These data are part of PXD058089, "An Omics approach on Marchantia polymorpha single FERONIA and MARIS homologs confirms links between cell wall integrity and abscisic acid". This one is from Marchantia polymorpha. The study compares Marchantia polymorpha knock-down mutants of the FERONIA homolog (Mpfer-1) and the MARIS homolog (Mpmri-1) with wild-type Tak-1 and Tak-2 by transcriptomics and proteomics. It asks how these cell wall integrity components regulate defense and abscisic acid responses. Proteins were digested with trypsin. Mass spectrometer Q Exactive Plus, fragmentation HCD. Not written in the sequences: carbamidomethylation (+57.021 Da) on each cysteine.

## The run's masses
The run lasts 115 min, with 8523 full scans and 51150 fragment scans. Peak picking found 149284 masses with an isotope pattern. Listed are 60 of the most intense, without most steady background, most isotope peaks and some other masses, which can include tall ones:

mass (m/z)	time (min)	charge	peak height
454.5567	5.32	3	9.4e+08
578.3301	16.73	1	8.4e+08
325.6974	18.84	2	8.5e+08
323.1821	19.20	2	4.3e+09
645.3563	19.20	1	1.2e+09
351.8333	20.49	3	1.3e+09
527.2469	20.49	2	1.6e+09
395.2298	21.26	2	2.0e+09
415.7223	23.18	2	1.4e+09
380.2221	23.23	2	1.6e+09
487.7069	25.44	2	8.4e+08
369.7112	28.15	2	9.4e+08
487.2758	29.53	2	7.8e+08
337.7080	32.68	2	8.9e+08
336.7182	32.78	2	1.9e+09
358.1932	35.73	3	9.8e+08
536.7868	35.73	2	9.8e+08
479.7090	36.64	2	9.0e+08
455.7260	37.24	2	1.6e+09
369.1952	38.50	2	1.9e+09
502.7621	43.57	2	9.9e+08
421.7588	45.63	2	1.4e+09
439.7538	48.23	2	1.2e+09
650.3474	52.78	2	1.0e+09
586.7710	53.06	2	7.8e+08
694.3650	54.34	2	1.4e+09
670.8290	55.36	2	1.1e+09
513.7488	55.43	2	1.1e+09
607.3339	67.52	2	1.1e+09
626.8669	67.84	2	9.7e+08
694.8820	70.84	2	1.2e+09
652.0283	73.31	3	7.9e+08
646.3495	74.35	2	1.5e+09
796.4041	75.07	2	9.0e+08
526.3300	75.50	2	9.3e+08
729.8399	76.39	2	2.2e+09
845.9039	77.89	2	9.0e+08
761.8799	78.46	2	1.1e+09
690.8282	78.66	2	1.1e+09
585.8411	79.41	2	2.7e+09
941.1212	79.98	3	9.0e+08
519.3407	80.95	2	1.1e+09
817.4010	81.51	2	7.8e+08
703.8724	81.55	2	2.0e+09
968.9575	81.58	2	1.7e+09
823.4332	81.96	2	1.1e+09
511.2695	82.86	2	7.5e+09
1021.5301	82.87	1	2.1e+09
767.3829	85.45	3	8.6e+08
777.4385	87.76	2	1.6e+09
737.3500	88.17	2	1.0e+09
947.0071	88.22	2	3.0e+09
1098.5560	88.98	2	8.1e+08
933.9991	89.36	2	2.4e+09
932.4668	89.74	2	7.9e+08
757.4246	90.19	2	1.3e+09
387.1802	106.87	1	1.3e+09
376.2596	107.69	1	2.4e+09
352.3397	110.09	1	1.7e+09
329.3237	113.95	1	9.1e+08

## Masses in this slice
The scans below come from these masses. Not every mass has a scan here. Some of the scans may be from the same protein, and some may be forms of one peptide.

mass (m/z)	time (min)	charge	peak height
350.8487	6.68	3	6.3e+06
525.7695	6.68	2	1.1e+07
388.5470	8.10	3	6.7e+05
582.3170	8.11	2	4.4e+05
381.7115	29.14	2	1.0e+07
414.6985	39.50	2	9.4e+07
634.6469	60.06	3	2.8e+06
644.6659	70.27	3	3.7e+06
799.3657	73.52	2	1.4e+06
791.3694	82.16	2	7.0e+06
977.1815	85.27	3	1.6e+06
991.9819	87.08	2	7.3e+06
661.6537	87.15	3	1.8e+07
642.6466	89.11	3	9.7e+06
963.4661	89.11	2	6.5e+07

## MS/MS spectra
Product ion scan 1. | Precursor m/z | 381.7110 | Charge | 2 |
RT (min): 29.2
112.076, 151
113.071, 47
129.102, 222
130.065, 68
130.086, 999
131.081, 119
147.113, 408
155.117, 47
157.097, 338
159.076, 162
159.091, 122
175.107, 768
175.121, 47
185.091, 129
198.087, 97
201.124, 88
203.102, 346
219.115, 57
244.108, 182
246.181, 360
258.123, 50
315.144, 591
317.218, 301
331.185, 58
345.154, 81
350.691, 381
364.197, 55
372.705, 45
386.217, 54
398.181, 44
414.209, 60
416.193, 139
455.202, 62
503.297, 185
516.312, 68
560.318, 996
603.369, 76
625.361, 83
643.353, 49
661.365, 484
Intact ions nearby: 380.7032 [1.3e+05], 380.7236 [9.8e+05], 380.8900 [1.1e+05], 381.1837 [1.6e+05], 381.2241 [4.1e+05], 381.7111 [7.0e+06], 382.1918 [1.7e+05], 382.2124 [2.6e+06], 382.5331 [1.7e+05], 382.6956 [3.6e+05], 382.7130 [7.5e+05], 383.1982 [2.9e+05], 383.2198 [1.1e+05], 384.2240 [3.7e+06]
Best hit: TTGWAVK - 99%
Protein: Thioredoxin domain-containing protein (AXG93_17s1020, A0A176VHX6)
Peak assignments: 147.113 (y1) | 246.181 (y2) | 317.218 (y3) | 503.297 (y4) | 560.318 (y5) | 661.365 (y6) | 331.185 (y6^2) | 203.102 (b2) | 129.102 (y1-H2O) | 130.086 (y1-NH3) | 643.353 (y6-H2O) | 185.091 (b2-H2O) | 175.107 (a2) | 372.705 (prec-H2O^2) | 131.081 (int TG-CO) | 159.076 (int TG) | 244.108 (int GW) | 258.123 (int WA) | 315.144 (int GWA) | 345.154 (int TGW) | 414.209 (int GWAV) | 416.193 (int TGWA) | 159.091 (Imm-W)

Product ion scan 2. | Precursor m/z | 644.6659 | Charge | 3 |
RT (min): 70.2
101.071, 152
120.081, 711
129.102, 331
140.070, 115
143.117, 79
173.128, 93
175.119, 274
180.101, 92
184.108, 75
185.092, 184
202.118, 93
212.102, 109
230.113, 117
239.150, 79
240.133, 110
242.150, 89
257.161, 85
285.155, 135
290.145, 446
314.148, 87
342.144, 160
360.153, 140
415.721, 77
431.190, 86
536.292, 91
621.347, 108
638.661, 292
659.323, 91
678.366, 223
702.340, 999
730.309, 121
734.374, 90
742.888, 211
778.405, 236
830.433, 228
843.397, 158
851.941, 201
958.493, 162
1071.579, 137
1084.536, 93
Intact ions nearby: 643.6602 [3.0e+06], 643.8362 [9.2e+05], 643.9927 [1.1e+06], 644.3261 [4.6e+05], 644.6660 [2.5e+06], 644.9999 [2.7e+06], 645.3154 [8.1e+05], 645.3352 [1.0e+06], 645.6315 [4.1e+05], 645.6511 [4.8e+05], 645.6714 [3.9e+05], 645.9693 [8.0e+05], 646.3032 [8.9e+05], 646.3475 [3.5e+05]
Best hit: QTFAENGLLQKPSLDDR - 99%
Protein: Thioredoxin domain-containing protein (AXG93_17s1020, A0A176VHX6)
Peak assignments: 175.119 (y1) | 290.145 (y2) | 702.340 (y6) | 830.433 (y7) | 415.721 (y7^2) | 958.493 (y8) | 1071.579 (y9) | 536.292 (y9^2) | 621.347 (y11^2) | 678.366 (y12^2) | 742.888 (y13^2) | 778.405 (y14^2) | 851.941 (y15^2) | 230.113 (b2) | 734.374 (y13-NH3^2) | 212.102 (b2-H2O) | 360.153 (b3-NH3) | 431.190 (b4-NH3) | 730.309 (b7-H2O) | 843.397 (b8-H2O) | 1084.536 (b10-H2O) | 101.071 (a1) | 202.118 (a2) | 638.661 (prec-H2O^3) | 185.092 (int PS) | 242.150 (int LQ) | 257.161 (int QK) | 285.155 (int NGL) | 120.081 (Imm-F)

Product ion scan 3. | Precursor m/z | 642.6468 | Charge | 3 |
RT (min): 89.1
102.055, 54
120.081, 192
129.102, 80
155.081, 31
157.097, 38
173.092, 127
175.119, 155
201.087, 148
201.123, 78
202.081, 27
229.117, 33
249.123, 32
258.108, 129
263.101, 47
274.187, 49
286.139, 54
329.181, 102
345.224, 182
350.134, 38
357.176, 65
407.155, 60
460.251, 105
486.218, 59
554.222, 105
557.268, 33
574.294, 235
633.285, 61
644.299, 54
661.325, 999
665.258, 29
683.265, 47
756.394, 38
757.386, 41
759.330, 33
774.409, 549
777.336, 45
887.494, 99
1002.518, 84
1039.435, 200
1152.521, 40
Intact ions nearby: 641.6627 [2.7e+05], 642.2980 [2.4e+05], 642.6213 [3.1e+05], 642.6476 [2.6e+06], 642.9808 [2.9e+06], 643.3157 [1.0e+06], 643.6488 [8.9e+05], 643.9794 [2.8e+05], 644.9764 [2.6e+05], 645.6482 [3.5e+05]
Best hit: AEGVEFGSFDILSNDAVR - 99%
Protein: Thioredoxin domain-containing protein (AXG93_17s1020, A0A176VHX6)
Peak assignments: 175.119 (y1) | 274.187 (y2) | 345.224 (y3) | 460.251 (y4) | 574.294 (y5) | 661.325 (y6) | 774.409 (y7) | 887.494 (y8) | 1002.518 (y9) | 201.087 (b2) | 258.108 (b3) | 357.176 (b4) | 486.218 (b5) | 633.285 (b6) | 777.336 (b8) | 1039.435 (b10) | 1152.521 (b11) | 557.268 (y5-NH3) | 644.299 (y6-NH3) | 756.394 (y7-H2O) | 757.386 (y7-NH3) | 759.330 (b8-H2O) | 173.092 (a2) | 329.181 (a4) | 129.102 (int GV-CO) | 157.097 (int GV) | 201.123 (int LS) | 202.081 (int SN) | 229.117 (int VE) | 263.101 (int FD) | 286.139 (int EGV) | 350.134 (int SFD) | 407.155 (int GSFD) | 102.055 (Imm-E) | 120.081 (Imm-F)

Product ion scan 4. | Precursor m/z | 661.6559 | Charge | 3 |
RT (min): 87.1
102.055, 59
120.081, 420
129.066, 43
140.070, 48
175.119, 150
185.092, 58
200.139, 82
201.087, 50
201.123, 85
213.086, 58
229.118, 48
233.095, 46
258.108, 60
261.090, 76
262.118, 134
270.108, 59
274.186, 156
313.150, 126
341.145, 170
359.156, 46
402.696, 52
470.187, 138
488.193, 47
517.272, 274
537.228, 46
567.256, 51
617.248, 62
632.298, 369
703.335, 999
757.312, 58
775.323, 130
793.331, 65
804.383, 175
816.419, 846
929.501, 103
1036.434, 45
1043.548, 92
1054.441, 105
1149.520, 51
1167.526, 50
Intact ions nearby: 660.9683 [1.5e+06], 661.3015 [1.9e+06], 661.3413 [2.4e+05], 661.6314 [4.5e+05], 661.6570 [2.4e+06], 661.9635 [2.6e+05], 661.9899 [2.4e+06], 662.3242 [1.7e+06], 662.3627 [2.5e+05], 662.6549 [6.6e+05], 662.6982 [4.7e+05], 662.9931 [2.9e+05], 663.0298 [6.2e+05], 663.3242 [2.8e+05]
Best hit: ETGAEFGTFNILADNEVR - 99%
Protein: Thioredoxin domain-containing protein (AXG93_17s1020, A0A176VHX6)
Peak assignments: 175.119 (y1) | 274.186 (y2) | 517.272 (y4) | 632.298 (y5) | 703.335 (y6) | 816.419 (y7) | 929.501 (y8) | 1043.548 (y9) | 359.156 (b4) | 488.193 (b5) | 793.331 (b8) | 1054.441 (b10) | 1167.526 (b11) | 804.383 (y14-NH3^2) | 213.086 (b2-H2O) | 270.108 (b3-H2O) | 341.145 (b4-H2O) | 470.187 (b5-H2O) | 617.248 (b6-H2O) | 775.323 (b8-H2O) | 1036.434 (b10-H2O) | 1149.520 (b11-H2O) | 102.055 (a1) | 129.066 (int GA) | 201.087 (int AE) | 201.123 (int EV-CO) | 229.118 (int EV) | 258.108 (int GAE) | 262.118 (int FN) | 120.081 (Imm-F)

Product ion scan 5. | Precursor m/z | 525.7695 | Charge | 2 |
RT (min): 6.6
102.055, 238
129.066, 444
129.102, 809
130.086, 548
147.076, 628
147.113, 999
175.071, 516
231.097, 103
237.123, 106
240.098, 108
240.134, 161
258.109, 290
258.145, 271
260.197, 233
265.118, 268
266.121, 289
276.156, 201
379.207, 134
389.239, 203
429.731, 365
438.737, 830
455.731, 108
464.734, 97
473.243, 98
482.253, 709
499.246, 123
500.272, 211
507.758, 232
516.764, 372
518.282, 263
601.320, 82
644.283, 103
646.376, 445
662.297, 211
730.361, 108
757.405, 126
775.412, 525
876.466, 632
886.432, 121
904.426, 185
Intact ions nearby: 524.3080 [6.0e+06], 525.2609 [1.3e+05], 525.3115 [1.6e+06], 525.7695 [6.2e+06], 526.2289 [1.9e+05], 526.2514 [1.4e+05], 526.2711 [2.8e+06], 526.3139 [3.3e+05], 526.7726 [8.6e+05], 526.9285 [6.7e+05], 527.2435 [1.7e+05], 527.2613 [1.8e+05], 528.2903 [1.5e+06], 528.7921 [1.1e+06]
Best hit: SSTEKELEK - 99%
Protein: C2 domain-containing protein (AXG93_879s1070, A0A176WS12)
Peak assignments: 147.113 (y1) | 276.156 (y2) | 389.239 (y3) | 518.282 (y4) | 646.376 (y5) | 775.412 (y6) | 876.466 (y7) | 438.737 (y7^2) | 482.253 (y8^2) | 175.071 (b2) | 662.297 (b6) | 904.426 (b8) | 129.102 (y1-H2O) | 130.086 (y1-NH3) | 258.145 (y2-H2O) | 500.272 (y4-H2O) | 757.405 (y6-H2O) | 379.207 (y6-H2O^2) | 429.731 (y7-H2O^2) | 473.243 (y8-H2O^2) | 258.109 (b3-H2O) | 644.283 (b6-H2O) | 147.076 (a2) | 516.764 (prec-H2O^2) | 231.097 (int TE) | 102.055 (Imm-E)

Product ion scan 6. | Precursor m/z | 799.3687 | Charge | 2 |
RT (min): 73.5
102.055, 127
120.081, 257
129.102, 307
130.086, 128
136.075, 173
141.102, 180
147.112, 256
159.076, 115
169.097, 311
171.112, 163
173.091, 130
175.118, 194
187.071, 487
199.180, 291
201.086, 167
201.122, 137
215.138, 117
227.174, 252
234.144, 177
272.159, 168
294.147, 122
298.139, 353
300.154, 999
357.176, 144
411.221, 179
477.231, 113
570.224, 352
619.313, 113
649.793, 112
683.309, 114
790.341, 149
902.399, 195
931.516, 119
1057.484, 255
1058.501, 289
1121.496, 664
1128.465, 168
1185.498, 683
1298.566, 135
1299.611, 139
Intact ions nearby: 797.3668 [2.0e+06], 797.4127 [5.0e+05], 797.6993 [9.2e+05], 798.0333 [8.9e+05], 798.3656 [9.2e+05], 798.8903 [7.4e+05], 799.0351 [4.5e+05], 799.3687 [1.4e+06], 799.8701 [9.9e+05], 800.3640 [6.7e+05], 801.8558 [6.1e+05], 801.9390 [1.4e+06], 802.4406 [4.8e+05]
Best hit: GELLGGCDIIM[+15.9949]EM[+15.9949]K - 99%
Protein: Thioredoxin domain-containing protein (AXG93_17s1020, A0A176VHX6)
Peak assignments: 147.112 (y1) | 294.147 (y2) | 570.224 (y4) | 683.309 (y5) | 1128.465 (y9) | 1185.498 (y10) | 1298.566 (y11) | 649.793 (y11^2) | 187.071 (b2) | 300.154 (b3) | 129.102 (y1-H2O) | 130.086 (y1-NH3) | 619.313 (y5-CH4SO) | 1121.496 (y10-CH4SO) | 159.076 (a2) | 272.159 (a3) | 171.112 (int LG) | 199.180 (int LL-CO) | 227.174 (int LL) | 102.055 (Imm-E)

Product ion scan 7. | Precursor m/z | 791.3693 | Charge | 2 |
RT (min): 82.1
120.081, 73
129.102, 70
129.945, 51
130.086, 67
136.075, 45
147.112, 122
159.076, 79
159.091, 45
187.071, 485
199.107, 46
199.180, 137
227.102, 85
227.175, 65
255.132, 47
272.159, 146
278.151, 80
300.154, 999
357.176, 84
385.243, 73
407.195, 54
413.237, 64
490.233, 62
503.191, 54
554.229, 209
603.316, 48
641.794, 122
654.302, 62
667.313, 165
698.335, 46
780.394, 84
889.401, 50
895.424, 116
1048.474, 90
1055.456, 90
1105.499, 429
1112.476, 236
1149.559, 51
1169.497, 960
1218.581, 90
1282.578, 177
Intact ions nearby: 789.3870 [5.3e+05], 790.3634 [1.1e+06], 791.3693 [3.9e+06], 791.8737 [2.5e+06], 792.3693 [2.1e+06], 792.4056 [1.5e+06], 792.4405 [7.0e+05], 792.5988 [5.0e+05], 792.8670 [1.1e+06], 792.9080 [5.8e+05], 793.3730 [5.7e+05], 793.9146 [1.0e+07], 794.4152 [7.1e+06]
Against scan 6, this peptide measures about 16.00 Da lighter. The peaks in common include that scan's b2, b3 and y1. Shifted by that mass: scan 6's y2 to 278.151, y4 to 554.229, y5 to 667.313, y9 to 1112.476, y10 to 1169.497.
Best hit: GELLGGCDIIM[+15.9949]EMK - 99%
Protein: Thioredoxin domain-containing protein (AXG93_17s1020, A0A176VHX6)
Peak assignments: 147.112 (y1) | 278.151 (y2) | 407.195 (y3) | 554.229 (y4) | 667.313 (y5) | 780.394 (y6) | 895.424 (y7) | 1055.456 (y8) | 1112.476 (y9) | 1169.497 (y10) | 1282.578 (y11) | 641.794 (y11^2) | 698.335 (y12^2) | 187.071 (b2) | 300.154 (b3) | 413.237 (b4) | 129.102 (y1-H2O) | 130.086 (y1-NH3) | 490.233 (y4-CH4SO) | 603.316 (y5-CH4SO) | 1048.474 (y9-CH4SO) | 1105.499 (y10-CH4SO) | 1218.581 (y11-CH4SO) | 159.076 (a2) | 272.159 (a3) | 385.243 (a4) | 199.180 (int LL-CO) | 227.175 (int LL)

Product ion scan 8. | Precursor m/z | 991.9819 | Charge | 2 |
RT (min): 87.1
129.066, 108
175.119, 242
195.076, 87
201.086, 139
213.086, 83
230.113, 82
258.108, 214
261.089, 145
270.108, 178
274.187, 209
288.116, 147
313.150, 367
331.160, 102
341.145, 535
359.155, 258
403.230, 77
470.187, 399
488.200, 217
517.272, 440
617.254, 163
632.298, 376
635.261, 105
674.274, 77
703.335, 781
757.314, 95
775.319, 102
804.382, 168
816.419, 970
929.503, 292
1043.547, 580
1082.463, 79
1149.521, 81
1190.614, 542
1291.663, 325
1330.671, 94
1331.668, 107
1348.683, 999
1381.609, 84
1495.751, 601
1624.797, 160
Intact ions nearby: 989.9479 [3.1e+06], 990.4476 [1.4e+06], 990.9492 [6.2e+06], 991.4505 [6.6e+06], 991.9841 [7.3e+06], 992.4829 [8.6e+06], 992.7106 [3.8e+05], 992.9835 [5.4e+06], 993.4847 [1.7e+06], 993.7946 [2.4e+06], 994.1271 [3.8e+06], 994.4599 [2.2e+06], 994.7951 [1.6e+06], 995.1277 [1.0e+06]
Same neutral mass as scan 4, at another charge and at about the same time. The peaks in common include scan 4's y1, y2, y4, y5, y6, y7, y8 and y9.
Best hit: ETGAEFGTFNILADNEVR - 90%
Protein: Thioredoxin domain-containing protein (AXG93_17s1020, A0A176VHX6)
Peak assignments: 175.119 (y1) | 274.187 (y2) | 403.230 (y3) | 517.272 (y4) | 632.298 (y5) | 703.335 (y6) | 816.419 (y7) | 929.503 (y8) | 1043.547 (y9) | 1190.614 (y10) | 1291.663 (y11) | 1348.683 (y12) | 1495.751 (y13) | 1624.797 (y14) | 288.116 (b3) | 359.155 (b4) | 488.200 (b5) | 635.261 (b6) | 1330.671 (y12-H2O) | 1331.668 (y12-NH3) | 804.382 (y14-NH3^2) | 213.086 (b2-H2O) | 270.108 (b3-H2O) | 341.145 (b4-H2O) | 470.187 (b5-H2O) | 617.254 (b6-H2O) | 674.274 (b7-H2O) | 775.319 (b8-H2O) | 1149.521 (b11-H2O) | 331.160 (a4) | 129.066 (int GA) | 201.086 (int AE) | 230.113 (int TGA) | 258.108 (int GAE)

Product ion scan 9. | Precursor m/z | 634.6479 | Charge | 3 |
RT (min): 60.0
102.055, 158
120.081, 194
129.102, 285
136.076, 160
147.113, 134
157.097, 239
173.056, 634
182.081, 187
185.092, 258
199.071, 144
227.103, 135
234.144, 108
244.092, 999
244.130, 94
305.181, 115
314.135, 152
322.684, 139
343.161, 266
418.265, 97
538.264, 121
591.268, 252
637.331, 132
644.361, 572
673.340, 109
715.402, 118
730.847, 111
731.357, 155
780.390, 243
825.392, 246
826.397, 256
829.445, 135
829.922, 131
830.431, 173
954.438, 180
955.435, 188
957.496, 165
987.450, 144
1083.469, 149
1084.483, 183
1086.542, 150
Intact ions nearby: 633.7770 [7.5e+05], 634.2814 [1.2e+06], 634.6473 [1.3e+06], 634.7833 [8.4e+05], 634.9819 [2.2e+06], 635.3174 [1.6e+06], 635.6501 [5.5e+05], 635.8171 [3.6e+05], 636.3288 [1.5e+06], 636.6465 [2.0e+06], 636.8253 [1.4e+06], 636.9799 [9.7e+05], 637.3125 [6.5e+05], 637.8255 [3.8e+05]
Best hit: DGAVVDKMEGANAPELASK - 99%
Protein: Thioredoxin domain-containing protein (AXG93_17s1020, A0A176VHX6)
Peak assignments: 147.113 (y1) | 234.144 (y2) | 305.181 (y3) | 418.265 (y4) | 644.361 (y6) | 322.684 (y6^2) | 715.402 (y7) | 829.445 (y8) | 957.496 (y10) | 1086.542 (y11) | 673.340 (y13^2) | 780.390 (y15^2) | 829.922 (y16^2) | 173.056 (b2) | 244.092 (b3) | 343.161 (b4) | 129.102 (y1-H2O) | 227.103 (int PE) | 244.130 (int DK) | 102.055 (Imm-E) | 830.431 (y16^2 13C)
Probably co-isolated: SPEEGMVESFR (2+, m/z 634.28): 185.092 (b2) | 314.135 (b3) | 538.264 (y4) | 637.331 (y5) | 825.392 (y7) | 954.438 (y8)

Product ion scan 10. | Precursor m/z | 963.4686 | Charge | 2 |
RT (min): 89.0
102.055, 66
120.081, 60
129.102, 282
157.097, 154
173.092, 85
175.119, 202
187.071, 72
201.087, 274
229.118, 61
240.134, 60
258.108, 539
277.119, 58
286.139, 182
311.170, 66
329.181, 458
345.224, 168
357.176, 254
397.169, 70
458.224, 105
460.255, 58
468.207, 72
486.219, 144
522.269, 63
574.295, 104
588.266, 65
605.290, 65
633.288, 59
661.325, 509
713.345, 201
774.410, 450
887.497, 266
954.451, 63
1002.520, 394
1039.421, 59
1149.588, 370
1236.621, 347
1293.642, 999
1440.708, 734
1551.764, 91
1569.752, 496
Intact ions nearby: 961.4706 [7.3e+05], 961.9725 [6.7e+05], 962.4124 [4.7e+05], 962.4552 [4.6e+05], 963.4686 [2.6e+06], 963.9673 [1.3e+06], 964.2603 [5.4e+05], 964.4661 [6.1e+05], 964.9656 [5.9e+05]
Same neutral mass as scan 3, in a different charge state and at about the same time. Shared peaks include that scan's y1, y3, y4, y5, y6, y7, y8 and y9.
Best hit: AEGVEFGSFDILSNDAVR - 99%
Protein: Thioredoxin domain-containing protein (AXG93_17s1020, A0A176VHX6)
Peak assignments: 175.119 (y1) | 345.224 (y3) | 460.255 (y4) | 574.295 (y5) | 661.325 (y6) | 774.410 (y7) | 887.497 (y8) | 1002.520 (y9) | 1149.588 (y10) | 1236.621 (y11) | 1293.642 (y12) | 1440.708 (y13) | 1569.752 (y14) | 201.087 (b2) | 258.108 (b3) | 357.176 (b4) | 486.219 (b5) | 633.288 (b6) | 468.207 (b5-H2O) | 173.092 (a2) | 329.181 (a4) | 458.224 (a5) | 605.290 (a6) | 954.451 (prec-H2O^2) | 129.102 (int GV-CO) | 157.097 (int GV) | 187.071 (int EG) | 229.118 (int VE) | 277.119 (int EF) | 286.139 (int EGV) | 102.055 (Imm-E) | 120.081 (Imm-F)

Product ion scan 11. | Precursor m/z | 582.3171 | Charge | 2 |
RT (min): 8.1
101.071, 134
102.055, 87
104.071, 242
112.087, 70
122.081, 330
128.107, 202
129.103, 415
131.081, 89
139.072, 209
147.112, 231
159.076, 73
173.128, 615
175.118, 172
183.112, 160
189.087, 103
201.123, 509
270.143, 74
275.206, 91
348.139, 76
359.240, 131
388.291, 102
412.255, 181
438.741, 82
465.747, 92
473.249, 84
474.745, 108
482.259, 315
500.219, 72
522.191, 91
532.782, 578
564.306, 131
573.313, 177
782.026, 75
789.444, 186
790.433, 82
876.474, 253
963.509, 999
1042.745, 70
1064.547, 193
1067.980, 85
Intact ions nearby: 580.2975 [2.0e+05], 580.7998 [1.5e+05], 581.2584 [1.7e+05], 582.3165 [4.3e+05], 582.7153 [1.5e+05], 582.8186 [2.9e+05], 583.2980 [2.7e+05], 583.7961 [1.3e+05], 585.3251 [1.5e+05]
Best hit: VTSSSNEALKK - 99%
Protein: C2 domain-containing protein (AXG93_879s1070, A0A176WS12)
Peak assignments: 147.112 (y1) | 275.206 (y2) | 388.291 (y3) | 789.444 (y7) | 876.474 (y8) | 438.741 (y8^2) | 963.509 (y9) | 482.259 (y9^2) | 1064.547 (y10) | 532.782 (y10^2) | 201.123 (b2) | 129.103 (y1-H2O) | 473.249 (y9-H2O^2) | 183.112 (b2-H2O) | 270.143 (b3-H2O) | 173.128 (a2) | 573.313 (prec-H2O^2) | 189.087 (int TS) | 102.055 (Imm-E)

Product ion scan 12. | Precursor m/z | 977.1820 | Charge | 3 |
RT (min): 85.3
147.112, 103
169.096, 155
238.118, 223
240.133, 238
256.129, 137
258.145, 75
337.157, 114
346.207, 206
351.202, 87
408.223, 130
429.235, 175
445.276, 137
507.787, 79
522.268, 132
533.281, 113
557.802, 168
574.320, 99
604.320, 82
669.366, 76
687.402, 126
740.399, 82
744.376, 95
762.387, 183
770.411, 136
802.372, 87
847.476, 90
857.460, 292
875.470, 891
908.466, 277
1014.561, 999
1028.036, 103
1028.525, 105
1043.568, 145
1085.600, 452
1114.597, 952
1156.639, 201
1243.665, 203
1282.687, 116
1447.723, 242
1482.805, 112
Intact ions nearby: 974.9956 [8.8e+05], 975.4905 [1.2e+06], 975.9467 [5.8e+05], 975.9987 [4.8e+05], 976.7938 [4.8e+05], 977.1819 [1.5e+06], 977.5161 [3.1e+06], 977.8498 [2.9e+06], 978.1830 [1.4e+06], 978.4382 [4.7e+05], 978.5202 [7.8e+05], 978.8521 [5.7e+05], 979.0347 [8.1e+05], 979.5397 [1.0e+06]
Best hit: HAGAPVAGTIPAAPASLGM[+15.9949]SAAPMVLEVAQK - 99%
Protein: Thioredoxin domain-containing protein (AXG93_17s1020, A0A176VHX6)
Peak assignments: 147.112 (y1) | 346.207 (y3) | 445.276 (y4) | 574.320 (y5) | 687.402 (y6) | 1014.561 (y9) | 507.787 (y9^2) | 1085.600 (y10) | 1156.639 (y11) | 1243.665 (y12) | 1447.723 (y14) | 908.466 (y18^2) | 1028.036 (y21^2) | 337.157 (b4) | 533.281 (b6) | 604.320 (b7) | 762.387 (b9) | 875.470 (b10) | 1043.568 (b12) | 1114.597 (b13) | 557.802 (b13^2) | 1282.687 (b15) | 1482.805 (b17) | 770.411 (b18^2) | 258.145 (y2-NH3) | 744.376 (b9-H2O) | 857.460 (b10-H2O) | 429.235 (b10-H2O^2) | 847.476 (a10) | 169.096 (int AP) | 238.118 (int PAS-H2O) | 240.133 (int PAA) | 256.129 (int PAS) | 408.223 (int PAAPA) | 669.366 (int PMVLEV)

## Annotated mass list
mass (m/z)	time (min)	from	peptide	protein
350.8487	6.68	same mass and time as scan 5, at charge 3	SSTEKELEK	C2 domain-containing protein (A0A176WS12)
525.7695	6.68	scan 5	SSTEKELEK	C2 domain-containing protein (A0A176WS12)
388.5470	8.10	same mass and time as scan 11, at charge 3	VTSSSNEALKK	C2 domain-containing protein (A0A176WS12)
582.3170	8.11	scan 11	VTSSSNEALKK	C2 domain-containing protein (A0A176WS12)
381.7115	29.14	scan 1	TTGWAVK	Thioredoxin domain-containing protein (A0A176VHX6)
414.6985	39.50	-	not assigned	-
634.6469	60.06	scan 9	DGAVVDKMEGANAPELASK	Thioredoxin domain-containing protein (A0A176VHX6)
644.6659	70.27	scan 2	QTFAENGLLQKPSLDDR	Thioredoxin domain-containing protein (A0A176VHX6)
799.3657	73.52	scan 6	GELLGGCDIIM[+15.9949]EM[+15.9949]K	Thioredoxin domain-containing protein (A0A176VHX6)
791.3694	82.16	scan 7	GELLGGCDIIM[+15.9949]EMK	Thioredoxin domain-containing protein (A0A176VHX6)
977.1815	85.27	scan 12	HAGAPVAGTIPAAPASLGM[+15.9949]SAAPMVLEVAQK	Thioredoxin domain-containing protein (A0A176VHX6)
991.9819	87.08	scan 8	ETGAEFGTFNILADNEVR	Thioredoxin domain-containing protein (A0A176VHX6)
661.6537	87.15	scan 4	ETGAEFGTFNILADNEVR	Thioredoxin domain-containing protein (A0A176VHX6)
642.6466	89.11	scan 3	AEGVEFGSFDILSNDAVR	Thioredoxin domain-containing protein (A0A176VHX6)
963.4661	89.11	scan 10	AEGVEFGSFDILSNDAVR	Thioredoxin domain-containing protein (A0A176VHX6)

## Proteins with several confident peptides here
- Scans 1, 2, 3, 4, 6, 7, 8, 9, 10 and 12: 7 peptides of Thioredoxin domain-containing protein (AXG93_17s1020, A0A176VHX6). These scans cover residues 2-8, 85-103, 107-137, 198-215, 331-348, 387-403 and 474-487 of its 498 residues.
- Scans 5 and 11: 2 peptides of C2 domain-containing protein (AXG93_879s1070, A0A176WS12). These scans cover residues 1387-1406 of its 1505 residues.